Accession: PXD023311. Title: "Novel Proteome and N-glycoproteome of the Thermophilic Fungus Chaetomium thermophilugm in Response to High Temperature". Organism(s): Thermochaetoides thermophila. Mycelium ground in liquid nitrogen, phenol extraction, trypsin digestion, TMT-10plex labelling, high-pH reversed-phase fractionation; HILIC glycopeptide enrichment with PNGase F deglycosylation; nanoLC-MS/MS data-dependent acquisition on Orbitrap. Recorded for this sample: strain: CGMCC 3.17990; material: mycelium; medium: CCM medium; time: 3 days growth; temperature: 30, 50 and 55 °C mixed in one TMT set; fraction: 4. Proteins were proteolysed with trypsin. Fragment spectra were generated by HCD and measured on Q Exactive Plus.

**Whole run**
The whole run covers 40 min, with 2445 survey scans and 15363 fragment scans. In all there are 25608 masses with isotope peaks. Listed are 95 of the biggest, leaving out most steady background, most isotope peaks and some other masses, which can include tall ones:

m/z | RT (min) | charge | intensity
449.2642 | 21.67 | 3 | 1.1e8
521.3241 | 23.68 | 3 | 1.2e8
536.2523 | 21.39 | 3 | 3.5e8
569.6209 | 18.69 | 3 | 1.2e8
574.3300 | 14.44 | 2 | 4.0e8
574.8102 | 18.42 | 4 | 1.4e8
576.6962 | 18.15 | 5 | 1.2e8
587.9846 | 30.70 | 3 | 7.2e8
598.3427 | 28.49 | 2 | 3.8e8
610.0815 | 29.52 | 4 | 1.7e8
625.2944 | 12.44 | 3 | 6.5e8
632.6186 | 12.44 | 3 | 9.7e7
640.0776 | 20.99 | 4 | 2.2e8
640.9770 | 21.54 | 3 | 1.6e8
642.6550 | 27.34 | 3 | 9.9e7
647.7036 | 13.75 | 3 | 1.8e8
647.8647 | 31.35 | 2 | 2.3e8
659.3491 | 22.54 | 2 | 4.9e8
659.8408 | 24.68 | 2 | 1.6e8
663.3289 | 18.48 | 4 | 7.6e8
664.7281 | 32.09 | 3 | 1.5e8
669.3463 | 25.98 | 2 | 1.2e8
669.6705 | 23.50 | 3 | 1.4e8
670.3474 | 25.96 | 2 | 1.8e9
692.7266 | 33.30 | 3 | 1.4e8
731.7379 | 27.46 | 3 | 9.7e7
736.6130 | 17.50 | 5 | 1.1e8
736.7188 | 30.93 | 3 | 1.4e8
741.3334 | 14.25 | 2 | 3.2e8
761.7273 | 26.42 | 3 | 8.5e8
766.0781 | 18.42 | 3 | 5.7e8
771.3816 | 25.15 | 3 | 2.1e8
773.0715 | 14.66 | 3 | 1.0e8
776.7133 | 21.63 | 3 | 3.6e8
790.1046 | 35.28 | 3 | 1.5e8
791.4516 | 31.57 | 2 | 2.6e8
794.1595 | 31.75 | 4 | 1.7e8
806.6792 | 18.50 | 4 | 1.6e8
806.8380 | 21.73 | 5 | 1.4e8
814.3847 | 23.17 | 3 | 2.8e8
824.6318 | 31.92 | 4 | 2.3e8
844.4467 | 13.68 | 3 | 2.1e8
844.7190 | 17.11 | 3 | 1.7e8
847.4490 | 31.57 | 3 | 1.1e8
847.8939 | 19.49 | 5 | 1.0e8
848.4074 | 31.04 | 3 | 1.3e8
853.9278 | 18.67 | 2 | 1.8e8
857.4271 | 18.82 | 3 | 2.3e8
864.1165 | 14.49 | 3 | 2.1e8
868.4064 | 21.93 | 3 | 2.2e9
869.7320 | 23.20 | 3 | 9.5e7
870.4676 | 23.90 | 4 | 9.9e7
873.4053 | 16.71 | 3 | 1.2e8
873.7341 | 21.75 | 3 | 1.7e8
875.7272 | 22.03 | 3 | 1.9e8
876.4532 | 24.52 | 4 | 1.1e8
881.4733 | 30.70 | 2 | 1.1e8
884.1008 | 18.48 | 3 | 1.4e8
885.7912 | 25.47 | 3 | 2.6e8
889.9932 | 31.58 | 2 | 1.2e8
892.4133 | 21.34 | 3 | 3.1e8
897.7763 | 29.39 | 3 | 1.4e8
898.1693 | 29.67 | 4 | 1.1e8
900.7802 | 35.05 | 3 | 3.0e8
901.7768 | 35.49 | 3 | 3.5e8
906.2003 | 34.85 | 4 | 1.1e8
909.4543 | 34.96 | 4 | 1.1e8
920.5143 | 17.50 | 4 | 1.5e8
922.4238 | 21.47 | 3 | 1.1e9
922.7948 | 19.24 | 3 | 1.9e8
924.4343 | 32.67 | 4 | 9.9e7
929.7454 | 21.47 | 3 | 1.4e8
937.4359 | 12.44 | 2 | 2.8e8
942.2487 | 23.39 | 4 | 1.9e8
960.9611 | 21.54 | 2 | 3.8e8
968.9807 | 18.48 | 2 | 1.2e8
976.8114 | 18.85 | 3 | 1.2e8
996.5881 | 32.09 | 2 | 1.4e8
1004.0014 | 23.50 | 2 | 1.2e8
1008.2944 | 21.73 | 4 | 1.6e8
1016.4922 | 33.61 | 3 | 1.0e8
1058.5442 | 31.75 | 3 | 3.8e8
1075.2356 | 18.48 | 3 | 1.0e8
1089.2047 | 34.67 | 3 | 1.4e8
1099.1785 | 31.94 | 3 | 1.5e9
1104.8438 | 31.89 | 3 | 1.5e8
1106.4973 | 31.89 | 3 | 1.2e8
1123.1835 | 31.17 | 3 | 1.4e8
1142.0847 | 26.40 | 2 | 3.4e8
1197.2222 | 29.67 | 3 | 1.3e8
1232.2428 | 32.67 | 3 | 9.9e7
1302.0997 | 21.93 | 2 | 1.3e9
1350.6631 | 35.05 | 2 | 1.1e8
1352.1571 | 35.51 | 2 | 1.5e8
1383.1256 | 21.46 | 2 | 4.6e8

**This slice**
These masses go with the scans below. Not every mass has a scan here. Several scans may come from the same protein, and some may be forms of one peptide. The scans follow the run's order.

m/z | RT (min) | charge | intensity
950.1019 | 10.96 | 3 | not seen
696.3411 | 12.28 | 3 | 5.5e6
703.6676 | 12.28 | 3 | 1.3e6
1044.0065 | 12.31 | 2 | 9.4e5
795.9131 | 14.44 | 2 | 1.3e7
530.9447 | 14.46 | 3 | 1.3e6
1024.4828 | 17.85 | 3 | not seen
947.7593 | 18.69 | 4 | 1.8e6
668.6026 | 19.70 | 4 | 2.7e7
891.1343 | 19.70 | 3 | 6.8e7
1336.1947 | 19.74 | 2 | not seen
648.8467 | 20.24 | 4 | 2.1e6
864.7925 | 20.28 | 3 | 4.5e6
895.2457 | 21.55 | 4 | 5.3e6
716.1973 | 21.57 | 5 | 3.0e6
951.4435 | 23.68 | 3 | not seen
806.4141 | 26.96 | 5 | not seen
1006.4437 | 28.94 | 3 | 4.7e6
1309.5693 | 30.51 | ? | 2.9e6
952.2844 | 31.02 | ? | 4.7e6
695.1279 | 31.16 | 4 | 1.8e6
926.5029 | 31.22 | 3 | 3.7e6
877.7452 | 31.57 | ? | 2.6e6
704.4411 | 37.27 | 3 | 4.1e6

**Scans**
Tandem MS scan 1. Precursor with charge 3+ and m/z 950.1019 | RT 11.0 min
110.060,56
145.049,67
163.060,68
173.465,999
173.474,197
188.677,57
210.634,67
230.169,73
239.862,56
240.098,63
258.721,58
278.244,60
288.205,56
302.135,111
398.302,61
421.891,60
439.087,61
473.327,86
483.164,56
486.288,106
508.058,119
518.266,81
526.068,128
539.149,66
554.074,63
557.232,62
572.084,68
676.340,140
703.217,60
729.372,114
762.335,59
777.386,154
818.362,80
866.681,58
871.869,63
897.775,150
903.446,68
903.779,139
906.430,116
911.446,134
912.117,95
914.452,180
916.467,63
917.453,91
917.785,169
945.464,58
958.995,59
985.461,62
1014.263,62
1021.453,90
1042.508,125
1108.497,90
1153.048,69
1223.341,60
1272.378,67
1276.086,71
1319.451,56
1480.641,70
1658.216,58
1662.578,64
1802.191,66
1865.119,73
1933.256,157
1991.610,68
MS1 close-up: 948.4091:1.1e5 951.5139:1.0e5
Sequence: (tmt)-QQQDGQQQAQEDGASNETSASQQR (confidence 0.90)
From: mRNA stability protein (CTHT_0046210, G0S9K5, Chaetomium thermophilum)
Peak annotations: y4 = 518.266 | y6 = 676.340 | y7 = 777.386 | y8 = 906.430 | b2 = 486.288 | b4 = 729.372 | b6 = 914.452 | b7 = 1042.508 | intact tag = 230.169

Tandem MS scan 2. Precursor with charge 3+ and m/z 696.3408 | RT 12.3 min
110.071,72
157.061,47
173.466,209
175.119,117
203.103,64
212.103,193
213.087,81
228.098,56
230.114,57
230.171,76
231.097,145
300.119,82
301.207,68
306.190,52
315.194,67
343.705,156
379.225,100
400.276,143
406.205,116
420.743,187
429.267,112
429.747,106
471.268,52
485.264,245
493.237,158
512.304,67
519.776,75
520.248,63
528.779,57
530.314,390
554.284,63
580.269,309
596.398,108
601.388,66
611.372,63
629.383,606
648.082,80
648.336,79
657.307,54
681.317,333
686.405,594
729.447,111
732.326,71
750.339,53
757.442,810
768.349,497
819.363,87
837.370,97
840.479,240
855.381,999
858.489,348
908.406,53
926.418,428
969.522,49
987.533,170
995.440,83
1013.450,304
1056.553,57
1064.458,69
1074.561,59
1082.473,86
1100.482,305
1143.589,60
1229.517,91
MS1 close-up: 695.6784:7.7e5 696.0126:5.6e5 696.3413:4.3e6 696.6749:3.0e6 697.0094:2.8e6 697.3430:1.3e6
Sequence: (tmt)-AQTVGATESSASSTSSGSSR (confidence 0.99)
From: Putative anaphase spindle elongation protein (CTHT_0026840, G0S6T8, Chaetomium thermophilum)
Peak annotations: y1 = 175.119 | y4 = 406.205 | y5 = 493.237 | y6 = 580.269 | y7 = 681.317 | y8 = 768.349 | y9 = 855.381 | y10 = 926.418 | y11 = 1013.450 | y12 = 1100.482 | y13 = 1229.517 | b1 = 301.207 | b2 = 429.267 | b3 = 530.314 | b4 = 629.383 | b5 = 686.405 | b6 = 757.442 | b7 = 858.489 | b8 = 987.533 | b9 = 1074.561 | y8-H2O = 750.339 | y9-H2O = 837.370 | y10-H2O = 908.406 | y11-H2O = 995.440 | y12-H2O = 1082.473 | b3-H2O = 512.304 | b4-H2O = 611.372 | b7-H2O = 840.479 | b8-H2O = 969.522 | b9-H2O = 1056.553 | b10-H2O = 1143.589 | a4 = 601.388 | a6 = 729.447 | int(TE-CO) = 203.103 | int(QT-H2O) = 212.103 | int(TE-H2O) = 213.087 | int(QT) = 230.114 | int(TE) = 231.097 | intact tag = 230.171

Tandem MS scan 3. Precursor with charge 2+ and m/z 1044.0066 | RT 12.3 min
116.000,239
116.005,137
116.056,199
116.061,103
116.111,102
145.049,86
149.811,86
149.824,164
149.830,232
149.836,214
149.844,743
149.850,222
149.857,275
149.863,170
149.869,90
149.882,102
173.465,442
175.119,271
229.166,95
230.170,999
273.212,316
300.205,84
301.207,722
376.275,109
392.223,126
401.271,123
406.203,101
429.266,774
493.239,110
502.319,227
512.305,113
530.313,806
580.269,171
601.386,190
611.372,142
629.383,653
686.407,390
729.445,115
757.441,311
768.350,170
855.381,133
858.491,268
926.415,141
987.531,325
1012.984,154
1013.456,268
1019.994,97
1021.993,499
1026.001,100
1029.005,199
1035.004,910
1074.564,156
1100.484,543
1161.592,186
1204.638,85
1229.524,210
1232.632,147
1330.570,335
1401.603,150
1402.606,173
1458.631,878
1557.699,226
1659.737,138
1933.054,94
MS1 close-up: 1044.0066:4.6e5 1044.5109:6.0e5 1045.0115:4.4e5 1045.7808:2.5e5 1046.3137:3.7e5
Same neutral mass as scan 2, at another charge and at about the same time. Shared peaks include scan 2's y5, y6, y8, y9, y10, y11, y12 and y13.
Sequence: (tmt)-AQTVGATESSASSTSSGSSR (confidence 0.99)
From: Putative anaphase spindle elongation protein (CTHT_0026840, G0S6T8, Chaetomium thermophilum)
Peak annotations: y1 = 175.119 | y4 = 406.203 | y5 = 493.239 | y6 = 580.269 | y8 = 768.350 | y9 = 855.381 | y10 = 926.415 | y11 = 1013.456 | y12 = 1100.484 | y13 = 1229.524 | y14 = 1330.570 | y15 = 1401.603 | y16 = 1458.631 | y17 = 1557.699 | b1 = 301.207 | b2 = 429.266 | b3 = 530.313 | b4 = 629.383 | b5 = 686.407 | b6 = 757.441 | b7 = 858.491 | b8 = 987.531 | b9 = 1074.564 | b10 = 1161.592 | b11 = 1232.632 | b3-H2O = 512.305 | b4-H2O = 611.372 | a1 = 273.212 | a2 = 401.271 | a3 = 502.319 | a4 = 601.386 | a6 = 729.445 | a11 = 1204.638 | prec-H2O 2+ = 1035.004 | intact tag = 230.170 | y15 M+1 = 1402.606

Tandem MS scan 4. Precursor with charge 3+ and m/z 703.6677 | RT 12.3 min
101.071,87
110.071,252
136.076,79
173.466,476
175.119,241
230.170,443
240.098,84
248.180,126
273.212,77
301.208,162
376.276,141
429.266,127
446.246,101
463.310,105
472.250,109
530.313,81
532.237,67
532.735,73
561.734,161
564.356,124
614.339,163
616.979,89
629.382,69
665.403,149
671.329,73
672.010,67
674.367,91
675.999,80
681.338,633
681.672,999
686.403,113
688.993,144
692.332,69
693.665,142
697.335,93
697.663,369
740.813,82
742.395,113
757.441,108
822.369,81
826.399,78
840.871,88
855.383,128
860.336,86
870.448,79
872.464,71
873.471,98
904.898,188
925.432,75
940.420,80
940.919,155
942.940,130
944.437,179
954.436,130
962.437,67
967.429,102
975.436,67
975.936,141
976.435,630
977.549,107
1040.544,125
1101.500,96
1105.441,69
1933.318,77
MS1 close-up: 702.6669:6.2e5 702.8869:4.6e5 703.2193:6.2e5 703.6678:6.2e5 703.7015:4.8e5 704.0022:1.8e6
Sequence: (tmt)-AQTVGATESSASSTSSGSSR with a sodium ion in place of a proton (+21.982 Da); the site is not settled (confidence 0.40); or other (confidence 0.60)
From: Putative anaphase spindle elongation protein (CTHT_0026840, G0S6T8, Chaetomium thermophilum), if the peptide is right
Peak annotations: y1 = 175.119 | y9 = 855.383 | y16 2+ = 740.813 | y18 2+ = 840.871 | y19 2+ = 904.898 | b1 = 301.208 | b2 = 429.266 | b3 = 530.313 | b4 = 629.382 | b5 = 686.403 | b6 = 757.441 | a1 = 273.212 | prec-H2O 3+ = 697.663 | Q immonium = 101.071 | intact tag = 230.170

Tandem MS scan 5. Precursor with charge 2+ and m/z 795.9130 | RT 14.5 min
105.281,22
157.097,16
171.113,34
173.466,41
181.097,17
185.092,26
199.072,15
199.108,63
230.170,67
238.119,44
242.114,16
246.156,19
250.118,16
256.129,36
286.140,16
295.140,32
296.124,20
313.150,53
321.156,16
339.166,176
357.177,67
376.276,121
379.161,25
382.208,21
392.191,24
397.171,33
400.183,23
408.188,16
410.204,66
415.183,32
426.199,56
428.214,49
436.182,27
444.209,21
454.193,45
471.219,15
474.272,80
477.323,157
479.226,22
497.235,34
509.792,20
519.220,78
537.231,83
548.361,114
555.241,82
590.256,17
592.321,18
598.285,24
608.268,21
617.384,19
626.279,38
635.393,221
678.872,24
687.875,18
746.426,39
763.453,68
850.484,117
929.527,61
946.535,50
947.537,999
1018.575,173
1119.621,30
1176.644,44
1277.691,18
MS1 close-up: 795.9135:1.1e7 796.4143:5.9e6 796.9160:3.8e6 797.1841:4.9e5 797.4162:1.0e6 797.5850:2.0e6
Sequence: (ac)-SSPTGTAPSQSATK(tmt) (confidence 0.99)
From: choline-phosphate cytidylyltransferase (CTHT_0045960, G0S9I0, Chaetomium thermophilum)
Peak annotations: y1 = 376.276 | y2 = 477.323 | y3 = 548.361 | y4 = 635.393 | y5 = 763.453 | y6 = 850.484 | y7 = 947.537 | y7 2+ = 474.272 | y8 = 1018.575 | y8 2+ = 509.792 | y9 = 1119.621 | y10 = 1176.644 | y11 = 1277.691 | y12 2+ = 687.875 | b4 = 415.183 | y4-H2O = 617.384 | y5-NH3 = 746.426 | y7-H2O = 929.527 | y12-H2O 2+ = 678.872 | b2-H2O = 199.072 | b3-H2O = 296.124 | b4-H2O = 397.171 | b5-H2O = 454.193 | b6-H2O = 555.241 | b7-H2O = 626.279 | a3 = 286.140 | int(SP-CO) = 157.097 | int(PT-CO) = 171.113 | int(PT-H2O) = 181.097 | int(SP) = 185.092 | int(PT) = 199.108 | int(PTG-H2O) = 238.119 | int(PTG) = 256.129 | int(PSQ-H2O) = 295.140 | int(PSQ) = 313.150 | int(PTGT) = 357.177 | int(PSQS) = 400.183 | int(PTGTA) = 428.214 | int(PSQSA) = 471.219 | intact tag = 230.170

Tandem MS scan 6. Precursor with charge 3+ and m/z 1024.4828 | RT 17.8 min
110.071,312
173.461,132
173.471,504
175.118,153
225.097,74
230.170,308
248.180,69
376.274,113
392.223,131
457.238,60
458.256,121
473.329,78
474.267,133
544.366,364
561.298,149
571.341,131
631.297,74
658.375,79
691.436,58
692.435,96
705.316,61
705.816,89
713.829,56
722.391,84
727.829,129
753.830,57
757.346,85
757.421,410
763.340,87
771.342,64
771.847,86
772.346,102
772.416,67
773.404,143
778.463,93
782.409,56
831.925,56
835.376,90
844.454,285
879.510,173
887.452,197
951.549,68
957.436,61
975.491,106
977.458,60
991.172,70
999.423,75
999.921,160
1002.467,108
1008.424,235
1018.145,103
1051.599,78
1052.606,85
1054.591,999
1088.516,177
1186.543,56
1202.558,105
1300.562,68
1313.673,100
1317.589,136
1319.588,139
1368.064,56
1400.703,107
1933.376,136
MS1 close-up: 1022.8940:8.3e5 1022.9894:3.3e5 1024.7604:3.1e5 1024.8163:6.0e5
Sequence: (tmt)-GGNLSN(deam)NSNNDHSQSGSDPISPVSPTTR picked at isotope +2 (confidence 0.50); or (tmt)-GGNLSNN(deam)SNNDHSQSGSDPISPVSPTTR picked at isotope +2 (confidence 0.35)
From: choline-phosphate cytidylyltransferase (CTHT_0045960, G0S9I0, Chaetomium thermophilum)
Peak annotations for the first candidate: y1 = 175.118 | y4 = 474.267 | y5 = 561.298 | y7 = 757.421 | y8 = 844.454 | y10 = 1054.591 | y13 = 1313.673 | y14 = 1400.703 | b3 = 458.256 | b4 = 571.341 | b5 = 658.375 | b6 = 773.404 | b7 = 887.452 | b9 = 1088.516 | b10 = 1202.558 | b11 = 1317.589 | b12 2+ = 727.829 | b13 2+ = 771.342 | b14 2+ = 835.376 | b18 2+ = 1008.424 | y4-NH3 = 457.238 | b8-NH3 = 957.436 | b11-NH3 = 1300.562 | b18-H2O 2+ = 999.423 | b18-NH3 2+ = 999.921 | prec-NH3 3+ = 1018.145 | int(HS) = 225.097 | H immonium = 110.071 | intact tag = 230.170 | b13 2+ M+1 = 771.847 | b13 2+ M+2 = 772.346

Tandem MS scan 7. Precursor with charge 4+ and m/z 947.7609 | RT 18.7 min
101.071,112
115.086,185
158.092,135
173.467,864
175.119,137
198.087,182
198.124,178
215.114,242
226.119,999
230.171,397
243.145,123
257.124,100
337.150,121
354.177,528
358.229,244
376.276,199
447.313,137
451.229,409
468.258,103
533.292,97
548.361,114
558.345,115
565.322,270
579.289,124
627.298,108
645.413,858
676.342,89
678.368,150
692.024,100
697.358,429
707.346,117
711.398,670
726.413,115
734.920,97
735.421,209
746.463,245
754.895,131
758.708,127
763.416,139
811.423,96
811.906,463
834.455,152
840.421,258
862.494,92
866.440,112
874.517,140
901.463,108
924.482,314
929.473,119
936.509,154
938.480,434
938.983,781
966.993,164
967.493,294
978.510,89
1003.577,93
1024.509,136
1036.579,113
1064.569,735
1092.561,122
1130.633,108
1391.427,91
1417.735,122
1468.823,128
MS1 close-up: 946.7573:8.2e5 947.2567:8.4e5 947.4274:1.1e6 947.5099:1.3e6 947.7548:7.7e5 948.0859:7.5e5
Sequence: (tmt)-QPQQPQQPQQPQPQPQPQPQIQQQTPTAK(tmt) picked at isotope +2 (confidence 0.85); or other (confidence 0.15)
From: 75k gamma secalin (CTHT_0066480, G0SGI8, Chaetomium thermophilum)
Peak annotations: y1 = 376.276 | y2 = 447.313 | y3 = 548.361 | y4 = 645.413 | y5 = 746.463 | y6 = 874.517 | y8 = 1130.633 | y11 = 1468.823 | y11 2+ = 734.920 | b1 = 358.229 | b4 = 711.398 | b6 = 936.509 | b7 = 1064.569 | b10 = 1417.735 | y11-NH3 2+ = 726.413 | a7 = 1036.579 | int(PQQ) = 354.177 | int(PQQP) = 451.229 | int(PQQPQ) = 579.289 | int(PQQPQP) = 676.342 | int(PQQPQQ) = 707.346 | Q immonium = 101.071 | intact tag = 230.171 | y11 2+ M+1 = 735.421

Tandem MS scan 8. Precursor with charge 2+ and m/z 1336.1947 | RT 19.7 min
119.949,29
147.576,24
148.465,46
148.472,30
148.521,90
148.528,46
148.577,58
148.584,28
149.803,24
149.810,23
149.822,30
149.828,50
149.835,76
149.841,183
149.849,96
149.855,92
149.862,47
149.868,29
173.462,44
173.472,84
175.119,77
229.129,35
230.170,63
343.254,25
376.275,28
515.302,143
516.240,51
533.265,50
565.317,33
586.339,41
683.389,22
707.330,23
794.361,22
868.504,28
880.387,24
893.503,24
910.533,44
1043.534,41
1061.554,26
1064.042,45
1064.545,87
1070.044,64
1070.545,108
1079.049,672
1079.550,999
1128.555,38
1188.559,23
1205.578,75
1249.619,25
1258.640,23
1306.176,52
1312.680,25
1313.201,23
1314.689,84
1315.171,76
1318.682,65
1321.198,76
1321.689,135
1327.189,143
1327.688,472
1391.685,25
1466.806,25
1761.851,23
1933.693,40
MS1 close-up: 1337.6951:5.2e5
Sequence: (tmt)-LGDAPARPSSVSVPAAATSSSPSSSR (confidence 0.90)
From: Uncharacterized protein (CTHT_0009570, G0S0C9, Chaetomium thermophilum)
Peak annotations: y1 = 175.119 | y5 = 533.265 | y7 = 707.330 | y8 = 794.361 | y13 = 1205.578 | y15 = 1391.685 | y19 = 1761.851 | y22 2+ = 1043.534 | y23 2+ = 1079.049 | b1 = 343.254 | b3 = 515.302 | b4 = 586.339 | b5 = 683.389 | b7 = 910.533 | b13 = 1466.806 | y5-NH3 = 516.240 | y13-NH3 = 1188.559 | y23-H2O 2+ = 1070.044 | y23-NH3 2+ = 1070.545 | b7-NH3 = 893.503 | b21-NH3 2+ = 1061.554 | prec-H2O 2+ = 1327.189 | prec-NH3 2+ = 1327.688 | intact tag = 230.170 | y23 2+ M+1 = 1079.550

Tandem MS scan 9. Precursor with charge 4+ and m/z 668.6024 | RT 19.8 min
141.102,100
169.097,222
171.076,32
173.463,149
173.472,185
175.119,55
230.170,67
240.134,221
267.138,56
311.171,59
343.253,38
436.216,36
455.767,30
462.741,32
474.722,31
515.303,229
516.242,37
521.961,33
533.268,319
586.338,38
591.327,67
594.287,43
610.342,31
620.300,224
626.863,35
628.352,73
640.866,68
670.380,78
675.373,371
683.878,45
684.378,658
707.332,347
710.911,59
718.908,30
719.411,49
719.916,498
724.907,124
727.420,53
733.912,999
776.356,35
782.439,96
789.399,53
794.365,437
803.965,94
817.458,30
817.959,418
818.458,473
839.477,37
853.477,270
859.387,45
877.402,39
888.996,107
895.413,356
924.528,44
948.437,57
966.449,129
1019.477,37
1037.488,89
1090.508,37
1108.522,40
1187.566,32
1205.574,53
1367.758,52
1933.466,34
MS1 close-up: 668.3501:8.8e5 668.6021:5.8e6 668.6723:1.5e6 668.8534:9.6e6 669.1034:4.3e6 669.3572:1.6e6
The same neutral mass as scan 8, in a different charge state and at about the same time. Recurring here: scan 8's b1, b3, b4, y1, y5, y7, y8 and y13.
Sequence: (tmt)-LGDAPARPSSVSVPAAATSSSPSSSR (confidence 0.99)
From: Uncharacterized protein (CTHT_0009570, G0S0C9, Chaetomium thermophilum)
Peak annotations: y1 = 175.119 | y4 = 436.216 | y5 = 533.268 | y5 2+ = 267.138 | y6 = 620.300 | y7 = 707.332 | y8 = 794.365 | y9 = 895.413 | y10 = 966.449 | y11 = 1037.488 | y12 = 1108.522 | y13 = 1205.574 | y17 2+ = 789.399 | b1 = 343.253 | b3 = 515.303 | b4 = 586.338 | b7 2+ = 455.767 | b10 2+ = 591.327 | b11 2+ = 640.866 | b12 = 1367.758 | b12 2+ = 684.378 | b13 2+ = 733.912 | b14 2+ = 782.439 | b15 2+ = 817.959 | b16 2+ = 853.477 | b17 2+ = 888.996 | y5-NH3 = 516.242 | y8-H2O = 776.356 | y9-H2O = 877.402 | y10-H2O = 948.437 | y10-H2O 2+ = 474.722 | y11-H2O = 1019.477 | y12-H2O = 1090.508 | y13-H2O = 1187.566 | y13-H2O 2+ = 594.287 | b12-H2O 2+ = 675.373 | b13-H2O 2+ = 724.907 | int(AP-CO) = 141.102 | int(AP) = 169.097 | int(APA) = 240.134 | int(PAAA) = 311.171 | intact tag = 230.170 | b15 2+ M+1 = 818.458

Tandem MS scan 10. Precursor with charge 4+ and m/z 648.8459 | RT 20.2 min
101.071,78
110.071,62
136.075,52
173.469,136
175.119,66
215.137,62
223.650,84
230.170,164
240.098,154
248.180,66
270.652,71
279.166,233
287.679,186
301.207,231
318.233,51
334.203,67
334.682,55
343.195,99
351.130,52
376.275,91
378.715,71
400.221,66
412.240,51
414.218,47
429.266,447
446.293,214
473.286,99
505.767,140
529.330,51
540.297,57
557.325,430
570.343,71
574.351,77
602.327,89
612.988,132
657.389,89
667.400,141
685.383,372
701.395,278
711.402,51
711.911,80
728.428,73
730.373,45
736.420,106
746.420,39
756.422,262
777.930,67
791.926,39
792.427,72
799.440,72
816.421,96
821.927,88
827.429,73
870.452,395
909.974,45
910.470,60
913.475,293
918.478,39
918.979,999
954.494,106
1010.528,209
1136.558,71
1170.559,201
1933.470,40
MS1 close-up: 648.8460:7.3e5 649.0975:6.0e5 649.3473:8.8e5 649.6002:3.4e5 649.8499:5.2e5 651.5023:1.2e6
Sequence: (tmt)-AQQQAPPK(tmt)DC(cam)PPDVEQLGR (confidence 0.99)
From: Sulfhydryl oxidase (CTHT_0048490, G0SB10, Chaetomium thermophilum)
Peak annotations: y1 = 175.119 | y4 = 473.286 | y5 = 602.327 | y6 = 701.395 | y7 = 816.421 | y8 = 913.475 | y9 = 1010.528 | y9 2+ = 505.767 | y10 = 1170.559 | y12 2+ = 821.927 | y13 2+ = 870.452 | y14 2+ = 918.979 | y14 3+ = 612.988 | y15 2+ = 954.494 | b1 = 301.207 | b2 = 429.266 | b3 = 557.325 | b4 = 685.383 | b5 = 756.422 | b9 2+ = 711.911 | b10 2+ = 791.926 | y14-H2O 2+ = 909.974 | y14-NH3 2+ = 910.470 | b2-NH3 = 412.240 | b3-NH3 = 540.297 | a3 = 529.330 | a4 = 657.389 | a5 = 728.428 | int(PK(tmt)D) = 570.343 | int(PPK(tmt)D) = 667.400 | int(PK(tmt)DC(cam)) = 730.373 | int(PPK(tmt)DC(cam)) = 827.429 | Q immonium = 101.071 | intact tag = 230.170 | b10 2+ M+1 = 792.427

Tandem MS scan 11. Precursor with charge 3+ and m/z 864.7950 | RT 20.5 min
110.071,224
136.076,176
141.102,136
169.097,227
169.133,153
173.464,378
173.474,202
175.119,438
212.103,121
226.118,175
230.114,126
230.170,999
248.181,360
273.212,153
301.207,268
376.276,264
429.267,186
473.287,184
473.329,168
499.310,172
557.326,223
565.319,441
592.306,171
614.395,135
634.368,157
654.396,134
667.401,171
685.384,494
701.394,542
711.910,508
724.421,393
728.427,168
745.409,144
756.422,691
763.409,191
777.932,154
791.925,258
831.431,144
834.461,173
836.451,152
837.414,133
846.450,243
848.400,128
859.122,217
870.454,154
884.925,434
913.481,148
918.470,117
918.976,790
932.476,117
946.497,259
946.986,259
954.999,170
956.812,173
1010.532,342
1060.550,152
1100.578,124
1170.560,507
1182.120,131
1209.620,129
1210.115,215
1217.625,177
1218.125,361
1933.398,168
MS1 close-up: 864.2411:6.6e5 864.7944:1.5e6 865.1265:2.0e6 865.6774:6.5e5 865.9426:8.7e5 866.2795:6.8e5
The same neutral mass as scan 10, at another charge and at about the same time. The peaks in common include that scan's y1, y4, y6, y8, y9, y10, y13 2+ and y14 2+.
Sequence: (tmt)-AQQQAPPK(tmt)DC(cam)PPDVEQLGR (confidence 0.99)
From: Sulfhydryl oxidase (CTHT_0048490, G0SB10, Chaetomium thermophilum)
Peak annotations: y1 = 175.119 | y4 = 473.287 | y6 = 701.394 | y8 = 913.481 | y9 = 1010.532 | y10 = 1170.560 | y13 2+ = 870.454 | y14 2+ = 918.976 | b1 = 301.207 | b2 = 429.267 | b3 = 557.326 | b4 = 685.384 | b5 = 756.422 | b8 2+ = 654.396 | b9 2+ = 711.910 | b10 2+ = 791.925 | b13 2+ = 946.497 | b15 2+ = 1060.550 | b18 2+ = 1209.620 | b6-NH3 = 836.451 | a1 = 273.212 | a5 = 728.427 | prec-NH3 3+ = 859.122 | int(AP-CO) = 141.102 | int(AP) = 169.097 | int(PPK(tmt)D) = 667.401 | intact tag = 230.170 | b18 2+ M+1 = 1210.115

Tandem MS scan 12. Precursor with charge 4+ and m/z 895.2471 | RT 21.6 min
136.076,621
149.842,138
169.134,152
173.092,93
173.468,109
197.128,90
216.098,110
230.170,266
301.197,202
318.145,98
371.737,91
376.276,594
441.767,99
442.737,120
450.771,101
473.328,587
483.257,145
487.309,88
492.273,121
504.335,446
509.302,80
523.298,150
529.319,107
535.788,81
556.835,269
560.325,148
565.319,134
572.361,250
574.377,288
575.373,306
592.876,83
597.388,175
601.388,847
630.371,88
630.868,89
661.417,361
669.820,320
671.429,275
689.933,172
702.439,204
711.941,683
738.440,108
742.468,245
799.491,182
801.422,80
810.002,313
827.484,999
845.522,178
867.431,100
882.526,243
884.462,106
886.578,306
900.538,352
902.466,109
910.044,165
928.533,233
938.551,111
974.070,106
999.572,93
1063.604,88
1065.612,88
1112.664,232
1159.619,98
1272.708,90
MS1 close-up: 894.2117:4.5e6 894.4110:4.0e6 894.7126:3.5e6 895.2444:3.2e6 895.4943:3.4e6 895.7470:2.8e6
Sequence: (tmt)-K(tmt)TPTPPLQTPVAEGASSQSQNATPEPQK(tmt) picked at isotope +1 (confidence 0.90)
From: Maintenance of telomere capping protein 1 (CTHT_0074470, G0SI47, Chaetomium thermophilum)
Peak annotations: y1 = 376.276 | y2 = 504.335 | y3 = 601.388 | y3 2+ = 301.197 | y5 = 827.484 | y6 = 928.533 | y7 = 999.572 | b4 = 886.578 | b7 2+ = 597.388 | b8 2+ = 661.417 | b9 2+ = 711.941 | b11 2+ = 810.002 | b12 2+ = 845.522 | b13 2+ = 910.044 | b14 2+ = 938.551 | b15 2+ = 974.070 | y2-NH3 = 487.309 | int(PV-CO) = 169.134 | int(AT) = 173.092 | int(PV) = 197.128 | int(SQ) = 216.098 | intact tag = 230.170

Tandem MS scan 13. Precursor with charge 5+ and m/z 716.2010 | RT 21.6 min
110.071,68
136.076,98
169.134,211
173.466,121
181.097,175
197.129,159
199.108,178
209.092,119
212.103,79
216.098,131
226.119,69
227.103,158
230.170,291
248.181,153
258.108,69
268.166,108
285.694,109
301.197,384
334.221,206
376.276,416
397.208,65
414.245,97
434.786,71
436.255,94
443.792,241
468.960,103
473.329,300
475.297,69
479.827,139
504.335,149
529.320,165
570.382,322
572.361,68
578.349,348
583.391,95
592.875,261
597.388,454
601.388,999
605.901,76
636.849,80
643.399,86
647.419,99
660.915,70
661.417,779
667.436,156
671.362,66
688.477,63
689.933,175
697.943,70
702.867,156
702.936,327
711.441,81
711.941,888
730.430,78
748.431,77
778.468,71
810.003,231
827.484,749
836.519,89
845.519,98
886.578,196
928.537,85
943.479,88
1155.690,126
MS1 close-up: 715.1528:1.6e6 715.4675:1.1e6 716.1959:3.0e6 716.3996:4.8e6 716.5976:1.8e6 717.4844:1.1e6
Sequence: (tmt)-K(tmt)TPTPPLQTPVAEGASSQSQNATPEPQK(tmt) (confidence 0.90)
From: Maintenance of telomere capping protein 1 (CTHT_0074470, G0SI47, Chaetomium thermophilum)
Peak annotations: y1 = 376.276 | y2 = 504.335 | y3 = 601.388 | y3 2+ = 301.197 | y4 = 730.430 | y5 = 827.484 | y5 2+ = 414.245 | y6 = 928.537 | b2 = 688.477 | b4 = 886.578 | b4 2+ = 443.792 | b7 2+ = 597.388 | b8 2+ = 661.417 | b9 2+ = 711.941 | b11 2+ = 810.003 | b12 2+ = 845.519 | b4-H2O 2+ = 434.786 | b9-H2O 2+ = 702.936 | b12-H2O 2+ = 836.519 | int(PV-CO) = 169.134 | int(TP-H2O) = 181.097 | int(PV) = 197.129 | int(TP) = 199.108 | int(PE-H2O) = 209.092 | int(SQ) = 216.098 | int(PQ) = 226.119 | int(PE) = 227.103 | int(AEG) = 258.108 | int(PVA) = 268.166 | int(TPTP) = 397.208 | int(PPLQ) = 436.255 | intact tag = 230.170

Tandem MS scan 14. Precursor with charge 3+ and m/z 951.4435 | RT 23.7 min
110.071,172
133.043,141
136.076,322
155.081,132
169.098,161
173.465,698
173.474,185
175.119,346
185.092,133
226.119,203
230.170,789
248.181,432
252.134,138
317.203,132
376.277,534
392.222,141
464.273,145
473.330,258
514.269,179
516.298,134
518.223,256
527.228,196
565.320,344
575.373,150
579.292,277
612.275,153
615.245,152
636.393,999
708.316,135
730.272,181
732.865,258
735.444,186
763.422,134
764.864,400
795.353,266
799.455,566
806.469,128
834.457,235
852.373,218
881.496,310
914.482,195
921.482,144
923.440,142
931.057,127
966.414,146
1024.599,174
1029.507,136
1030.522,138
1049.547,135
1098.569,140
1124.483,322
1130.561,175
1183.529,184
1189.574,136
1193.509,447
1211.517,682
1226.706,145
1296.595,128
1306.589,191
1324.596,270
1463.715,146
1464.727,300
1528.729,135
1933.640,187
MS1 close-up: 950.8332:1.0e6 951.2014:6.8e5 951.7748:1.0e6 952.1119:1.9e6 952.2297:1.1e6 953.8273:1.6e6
Sequence: (tmt)-C(cam)SSSGSGNSASIPGPM(ox)TDDYPYK(tmt) (confidence 0.98)
From: N-acetylmuramoyl-L-alanine amidase (CTHT_0004320, G0RZV3, Chaetomium thermophilum)
Peak annotations: y1 = 376.277 | y3 = 636.393 | y4 = 799.455 | y5 = 914.482 | y6 = 1029.507 | y7 = 1130.561 | y11 = 1528.729 | y11 2+ = 764.864 | b5 = 708.316 | b6 = 795.353 | b7 = 852.373 | b8 = 966.414 | b10 = 1124.483 | b11 = 1211.517 | b12 = 1324.596 | y11-CH4SO = 1464.727 | y11-CH4SO 2+ = 732.865 | b11-H2O = 1193.509 | b12-H2O = 1306.589 | a11 = 1183.529 | int(PGP) = 252.134 | int(PGPM(ox)TD) = 615.245 | C(cam) immonium = 133.043 | Y immonium = 136.076 | intact tag = 230.170

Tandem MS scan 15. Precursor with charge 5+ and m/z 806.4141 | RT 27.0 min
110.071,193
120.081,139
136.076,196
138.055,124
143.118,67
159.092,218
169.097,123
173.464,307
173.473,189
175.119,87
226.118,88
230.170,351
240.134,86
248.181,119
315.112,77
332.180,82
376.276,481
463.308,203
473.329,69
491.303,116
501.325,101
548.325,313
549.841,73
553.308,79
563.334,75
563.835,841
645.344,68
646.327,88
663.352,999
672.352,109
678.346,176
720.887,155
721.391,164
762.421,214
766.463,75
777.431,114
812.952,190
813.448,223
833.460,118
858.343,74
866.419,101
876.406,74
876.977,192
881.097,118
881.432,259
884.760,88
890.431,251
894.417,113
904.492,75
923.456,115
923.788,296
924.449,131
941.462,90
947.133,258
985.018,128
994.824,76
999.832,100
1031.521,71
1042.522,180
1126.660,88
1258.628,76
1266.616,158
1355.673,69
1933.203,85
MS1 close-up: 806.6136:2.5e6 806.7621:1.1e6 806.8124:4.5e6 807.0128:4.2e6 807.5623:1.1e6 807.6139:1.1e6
Sequence: (tmt)-VDNNPK(tmt)PGC(cam)IAQTDN(deam)GGGGYGHVAWVAAVN(deam)GDK(tmt) (confidence 0.80); or (tmt)-VDNNPK(tmt)PGC(cam)IAQTDNGGGGYGHVAWVAAVN(deam)GDK(tmt) picked at isotope +1 (confidence 0.10)
From: N-acetylmuramoyl-L-alanine amidase (CTHT_0004320, G0RZV3, Chaetomium thermophilum)
Peak annotations for the first candidate: y1 = 376.276 | y2 = 491.303 | y3 = 548.325 | y4 = 663.352 | y4 2+ = 332.180 | y5 = 762.421 | y6 = 833.460 | y7 = 904.492 | b4 = 672.352 | b6 = 1126.660 | b6 2+ = 563.835 | b9 2+ = 720.887 | b10 2+ = 777.431 | b11 2+ = 812.952 | b12 2+ = 876.977 | b14 2+ = 985.018 | b15 2+ = 1042.522 | b21 2+ = 1266.616 | b22 3+ = 890.431 | b23 3+ = 923.456 | b24 3+ = 947.133 | y4-H2O = 645.344 | y4-NH3 = 646.327 | int(PGC(cam)) = 315.112 | H immonium = 110.071 | Y immonium = 136.076 | W immonium = 159.092 | intact tag = 230.170 | b9 2+ M+1 = 721.391 | b11 2+ M+1 = 813.448 | b23 3+ M+1 = 923.788

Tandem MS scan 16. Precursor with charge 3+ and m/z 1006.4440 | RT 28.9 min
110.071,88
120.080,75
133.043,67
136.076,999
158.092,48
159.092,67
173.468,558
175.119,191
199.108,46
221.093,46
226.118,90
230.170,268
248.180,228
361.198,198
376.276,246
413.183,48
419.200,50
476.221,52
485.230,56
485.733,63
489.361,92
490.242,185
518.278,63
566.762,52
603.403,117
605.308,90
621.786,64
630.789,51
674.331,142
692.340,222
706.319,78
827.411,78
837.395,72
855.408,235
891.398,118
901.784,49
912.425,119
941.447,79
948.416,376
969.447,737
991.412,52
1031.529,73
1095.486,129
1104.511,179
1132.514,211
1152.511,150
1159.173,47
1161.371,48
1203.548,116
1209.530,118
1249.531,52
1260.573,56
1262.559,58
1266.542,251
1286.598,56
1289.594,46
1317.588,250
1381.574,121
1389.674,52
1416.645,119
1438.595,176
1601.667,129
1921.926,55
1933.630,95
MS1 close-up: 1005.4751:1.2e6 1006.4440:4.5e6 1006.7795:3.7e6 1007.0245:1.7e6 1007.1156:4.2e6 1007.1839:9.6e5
Sequence: (tmt)-GGSSSSYGGYAGGVYGDGGGFGGQTDEWR (confidence 0.99)
From: ENTH domain-containing protein (CTHT_0055380, G0SBZ9, Chaetomium thermophilum)
Peak annotations: y1 = 175.119 | y2 = 361.198 | y3 = 490.242 | y5 = 706.319 | y7 = 891.398 | y8 = 948.416 | y9 = 1095.486 | y10 = 1152.511 | y11 = 1209.530 | y12 = 1266.542 | y13 = 1381.574 | y14 = 1438.595 | y15 = 1601.667 | b4 = 518.278 | b5 = 605.308 | b6 = 692.340 | b7 = 855.408 | b8 = 912.425 | b9 = 969.447 | b10 = 1132.514 | b11 = 1203.548 | b12 = 1260.573 | b13 = 1317.588 | b14 = 1416.645 | y1-NH3 = 158.092 | y12-NH3 = 1249.531 | b6-H2O = 674.331 | b7-H2O = 837.395 | a7 = 827.411 | a9 = 941.447 | a10 = 1104.511 | a13 = 1289.594 | int(YG) = 221.093 | F immonium = 120.080 | Y immonium = 136.076 | W immonium = 159.092 | intact tag = 230.170

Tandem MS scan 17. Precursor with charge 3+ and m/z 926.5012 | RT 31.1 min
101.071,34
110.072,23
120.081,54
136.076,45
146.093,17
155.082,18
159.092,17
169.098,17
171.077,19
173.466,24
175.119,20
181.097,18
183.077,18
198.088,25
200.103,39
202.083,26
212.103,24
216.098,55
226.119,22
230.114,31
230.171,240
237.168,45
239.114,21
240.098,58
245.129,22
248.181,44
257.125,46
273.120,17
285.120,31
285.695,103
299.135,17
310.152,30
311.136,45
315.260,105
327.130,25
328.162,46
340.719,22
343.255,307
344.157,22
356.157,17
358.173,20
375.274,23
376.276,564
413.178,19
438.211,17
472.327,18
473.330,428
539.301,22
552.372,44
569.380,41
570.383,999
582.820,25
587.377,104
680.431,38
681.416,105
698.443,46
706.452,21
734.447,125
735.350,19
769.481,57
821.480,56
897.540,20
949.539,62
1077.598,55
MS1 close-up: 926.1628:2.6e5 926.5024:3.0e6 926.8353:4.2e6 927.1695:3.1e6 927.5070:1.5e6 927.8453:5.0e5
Sequence: (tmt)-IPFFSQQSQSANSTQQAQPPK(tmt) (confidence 0.90)
From: Putative holocytochrome-c1 synthase (CTHT_0020930_2, P9WES7, Chaetomium thermophilum)
Peak annotations: y1 = 376.276 | y2 = 473.330 | y2 2+ = 237.168 | y3 = 570.383 | y3 2+ = 285.695 | y4 = 698.443 | y5 = 769.481 | y6 = 897.540 | b1 = 343.255 | b3 = 587.377 | b4 = 734.447 | b5 = 821.480 | b6 = 949.539 | b7 = 1077.598 | y3-H2O = 552.372 | y4-H2O = 680.431 | y4-NH3 = 681.416 | a1 = 315.260 | a4 = 706.452 | int(SQ-H2O) = 198.088 | int(QA) = 200.103 | int(NS) = 202.083 | int(TQ-H2O) = 212.103 | int(SQ) = 216.098 | int(QP) = 226.119 | int(TQ) = 230.114 | int(PF) = 245.129 | int(QQ) = 257.125 | int(SAN) = 273.120 | int(QQA) = 328.162 | int(SQQ) = 344.157 | int(TQQ) = 358.173 | int(PFFSQQ) = 735.350 | Q immonium = 101.071 | F immonium = 120.081 | intact tag = 230.171

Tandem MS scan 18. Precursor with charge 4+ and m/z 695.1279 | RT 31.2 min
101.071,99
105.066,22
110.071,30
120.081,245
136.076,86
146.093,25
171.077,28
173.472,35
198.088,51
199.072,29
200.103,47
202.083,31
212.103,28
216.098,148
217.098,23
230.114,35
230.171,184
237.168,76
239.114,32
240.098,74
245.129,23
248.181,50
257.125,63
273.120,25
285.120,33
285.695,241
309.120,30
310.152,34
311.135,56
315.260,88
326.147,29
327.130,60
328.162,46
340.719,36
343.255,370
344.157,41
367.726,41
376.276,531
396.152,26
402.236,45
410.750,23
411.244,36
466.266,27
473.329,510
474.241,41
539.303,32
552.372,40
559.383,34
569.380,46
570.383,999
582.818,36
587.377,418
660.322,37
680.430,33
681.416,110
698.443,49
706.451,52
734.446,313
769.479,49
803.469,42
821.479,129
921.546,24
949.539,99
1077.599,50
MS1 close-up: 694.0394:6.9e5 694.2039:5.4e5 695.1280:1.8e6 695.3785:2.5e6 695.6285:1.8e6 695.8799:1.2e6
The same neutral mass as scan 17, in a different charge state and at about the same time. The peaks in common include that scan's b7, y1, y2, y2 2+, y3, y3 2+, y4 and y5.
Sequence: (tmt)-IPFFSQQSQSANSTQQAQPPK(tmt) (confidence 0.90)
From: Putative holocytochrome-c1 synthase (CTHT_0020930_2, P9WES7, Chaetomium thermophilum)
Peak annotations: y1 = 376.276 | y2 = 473.329 | y2 2+ = 237.168 | y3 = 570.383 | y3 2+ = 285.695 | y4 = 698.443 | y5 = 769.479 | b1 = 343.255 | b3 = 587.377 | b4 = 734.446 | b5 = 821.479 | b6 = 949.539 | b7 = 1077.599 | y3-H2O = 552.372 | y4-H2O = 680.430 | y4-NH3 = 681.416 | b5-H2O = 803.469 | a1 = 315.260 | a3 = 559.383 | a4 = 706.451 | a6 = 921.546 | int(SQ-H2O) = 198.088 | int(QA) = 200.103 | int(NS) = 202.083 | int(TQ-H2O) = 212.103 | int(SQ) = 216.098 | int(TQ) = 230.114 | int(PF) = 245.129 | int(QQ) = 257.125 | int(SAN) = 273.120 | int(SQQ-H2O) = 326.147 | int(QQA) = 328.162 | int(SQQ) = 344.157 | Q immonium = 101.071 | F immonium = 120.081 | intact tag = 230.171

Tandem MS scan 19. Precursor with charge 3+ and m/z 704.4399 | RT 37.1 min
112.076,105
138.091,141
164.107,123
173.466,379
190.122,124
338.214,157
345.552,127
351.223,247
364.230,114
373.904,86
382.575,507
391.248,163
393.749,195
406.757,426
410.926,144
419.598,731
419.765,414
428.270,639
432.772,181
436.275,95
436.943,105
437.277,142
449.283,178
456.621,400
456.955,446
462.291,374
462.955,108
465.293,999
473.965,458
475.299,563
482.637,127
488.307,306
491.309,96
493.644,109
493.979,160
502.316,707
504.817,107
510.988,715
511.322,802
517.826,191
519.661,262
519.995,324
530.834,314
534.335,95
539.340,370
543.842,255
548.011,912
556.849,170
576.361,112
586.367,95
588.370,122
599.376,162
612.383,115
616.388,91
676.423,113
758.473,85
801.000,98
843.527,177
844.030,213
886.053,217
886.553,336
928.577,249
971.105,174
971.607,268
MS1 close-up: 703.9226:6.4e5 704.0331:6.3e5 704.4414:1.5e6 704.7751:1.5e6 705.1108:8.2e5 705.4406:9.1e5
Sequence: no reliable match

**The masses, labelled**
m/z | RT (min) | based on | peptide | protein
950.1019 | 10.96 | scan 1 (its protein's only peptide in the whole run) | (tmt)-QQQDGQQQAQEDGASNETSASQQR | mRNA stability protein (G0S9K5) (rests on one peptide)
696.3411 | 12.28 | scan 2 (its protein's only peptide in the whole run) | (tmt)-AQTVGATESSASSTSSGSSR | Putative anaphase spindle elongation protein (G0S6T8) (rests on one peptide)
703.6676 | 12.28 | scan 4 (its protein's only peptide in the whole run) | (tmt)-AQTVGATESSASSTSSGSSR with a sodium ion in place of a proton (+21.982 Da); the site is not settled (only a guess) | Putative anaphase spindle elongation protein (G0S6T8), if the peptide is right (rests on one peptide)
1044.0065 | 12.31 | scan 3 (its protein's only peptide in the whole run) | (tmt)-AQTVGATESSASSTSSGSSR | Putative anaphase spindle elongation protein (G0S6T8) (rests on one peptide)
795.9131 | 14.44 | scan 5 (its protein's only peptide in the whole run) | (ac)-SSPTGTAPSQSATK(tmt) | choline-phosphate cytidylyltransferase (G0S9I0) (rests on one peptide)
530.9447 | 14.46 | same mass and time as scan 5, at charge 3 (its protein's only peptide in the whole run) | (ac)-SSPTGTAPSQSATK(tmt) | choline-phosphate cytidylyltransferase (G0S9I0) (rests on one peptide)
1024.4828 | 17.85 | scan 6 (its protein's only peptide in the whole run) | (tmt)-GGNLSN(deam)NSNNDHSQSGSDPISPVSPTTR picked at isotope +2 (uncertain) | choline-phosphate cytidylyltransferase (G0S9I0) (rests on one peptide)
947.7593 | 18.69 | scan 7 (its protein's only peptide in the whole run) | (tmt)-QPQQPQQPQQPQPQPQPQPQIQQQTPTAK(tmt) picked at isotope +2 | 75k gamma secalin (G0SGI8) (rests on one peptide)
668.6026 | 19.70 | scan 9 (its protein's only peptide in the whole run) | (tmt)-LGDAPARPSSVSVPAAATSSSPSSSR | Uncharacterized protein (G0S0C9) (rests on one peptide)
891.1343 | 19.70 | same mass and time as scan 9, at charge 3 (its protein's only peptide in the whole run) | (tmt)-LGDAPARPSSVSVPAAATSSSPSSSR | Uncharacterized protein (G0S0C9) (rests on one peptide)
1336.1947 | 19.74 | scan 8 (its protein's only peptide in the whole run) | (tmt)-LGDAPARPSSVSVPAAATSSSPSSSR | Uncharacterized protein (G0S0C9) (rests on one peptide)
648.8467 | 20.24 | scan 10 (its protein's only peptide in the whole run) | (tmt)-AQQQAPPK(tmt)DC(cam)PPDVEQLGR | Sulfhydryl oxidase (G0SB10) (rests on one peptide)
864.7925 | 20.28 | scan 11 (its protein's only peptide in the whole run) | (tmt)-AQQQAPPK(tmt)DC(cam)PPDVEQLGR | Sulfhydryl oxidase (G0SB10) (rests on one peptide)
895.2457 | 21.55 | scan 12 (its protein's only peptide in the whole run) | (tmt)-K(tmt)TPTPPLQTPVAEGASSQSQNATPEPQK(tmt) picked at isotope +1 | Maintenance of telomere capping protein 1 (G0SI47) (rests on one peptide)
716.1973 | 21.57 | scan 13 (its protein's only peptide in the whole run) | (tmt)-K(tmt)TPTPPLQTPVAEGASSQSQNATPEPQK(tmt) | Maintenance of telomere capping protein 1 (G0SI47) (rests on one peptide)
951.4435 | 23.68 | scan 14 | (tmt)-C(cam)SSSGSGNSASIPGPM(ox)TDDYPYK(tmt) | N-acetylmuramoyl-L-alanine amidase (G0RZV3)
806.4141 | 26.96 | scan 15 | (tmt)-VDNNPK(tmt)PGC(cam)IAQTDN(deam)GGGGYGHVAWVAAVN(deam)GDK(tmt) (uncertain) | N-acetylmuramoyl-L-alanine amidase (G0RZV3)
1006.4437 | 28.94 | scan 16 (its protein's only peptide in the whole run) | (tmt)-GGSSSSYGGYAGGVYGDGGGFGGQTDEWR | ENTH domain-containing protein (G0SBZ9) (rests on one peptide)
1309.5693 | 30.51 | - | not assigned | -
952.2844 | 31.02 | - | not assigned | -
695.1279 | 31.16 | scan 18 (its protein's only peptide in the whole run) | (tmt)-IPFFSQQSQSANSTQQAQPPK(tmt) | CTHT_0020930_2 (rests on one peptide)
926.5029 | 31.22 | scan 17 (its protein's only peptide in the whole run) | (tmt)-IPFFSQQSQSANSTQQAQPPK(tmt) | CTHT_0020930_2 (rests on one peptide)
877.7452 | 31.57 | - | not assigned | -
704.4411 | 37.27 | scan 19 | not assigned | -

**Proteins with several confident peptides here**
- Scans 5 and 6: 2 peptides of choline-phosphate cytidylyltransferase (CTHT_0045960, G0S9I0, Chaetomium thermophilum). These scans cover residues 2-15 and 353-380 of its 460 residues.
- Scans 14 and 15: 2 peptides of N-acetylmuramoyl-L-alanine amidase (CTHT_0004320, G0RZV3, Chaetomium thermophilum). These scans cover residues 94-116 and 174-206 of its 237 residues.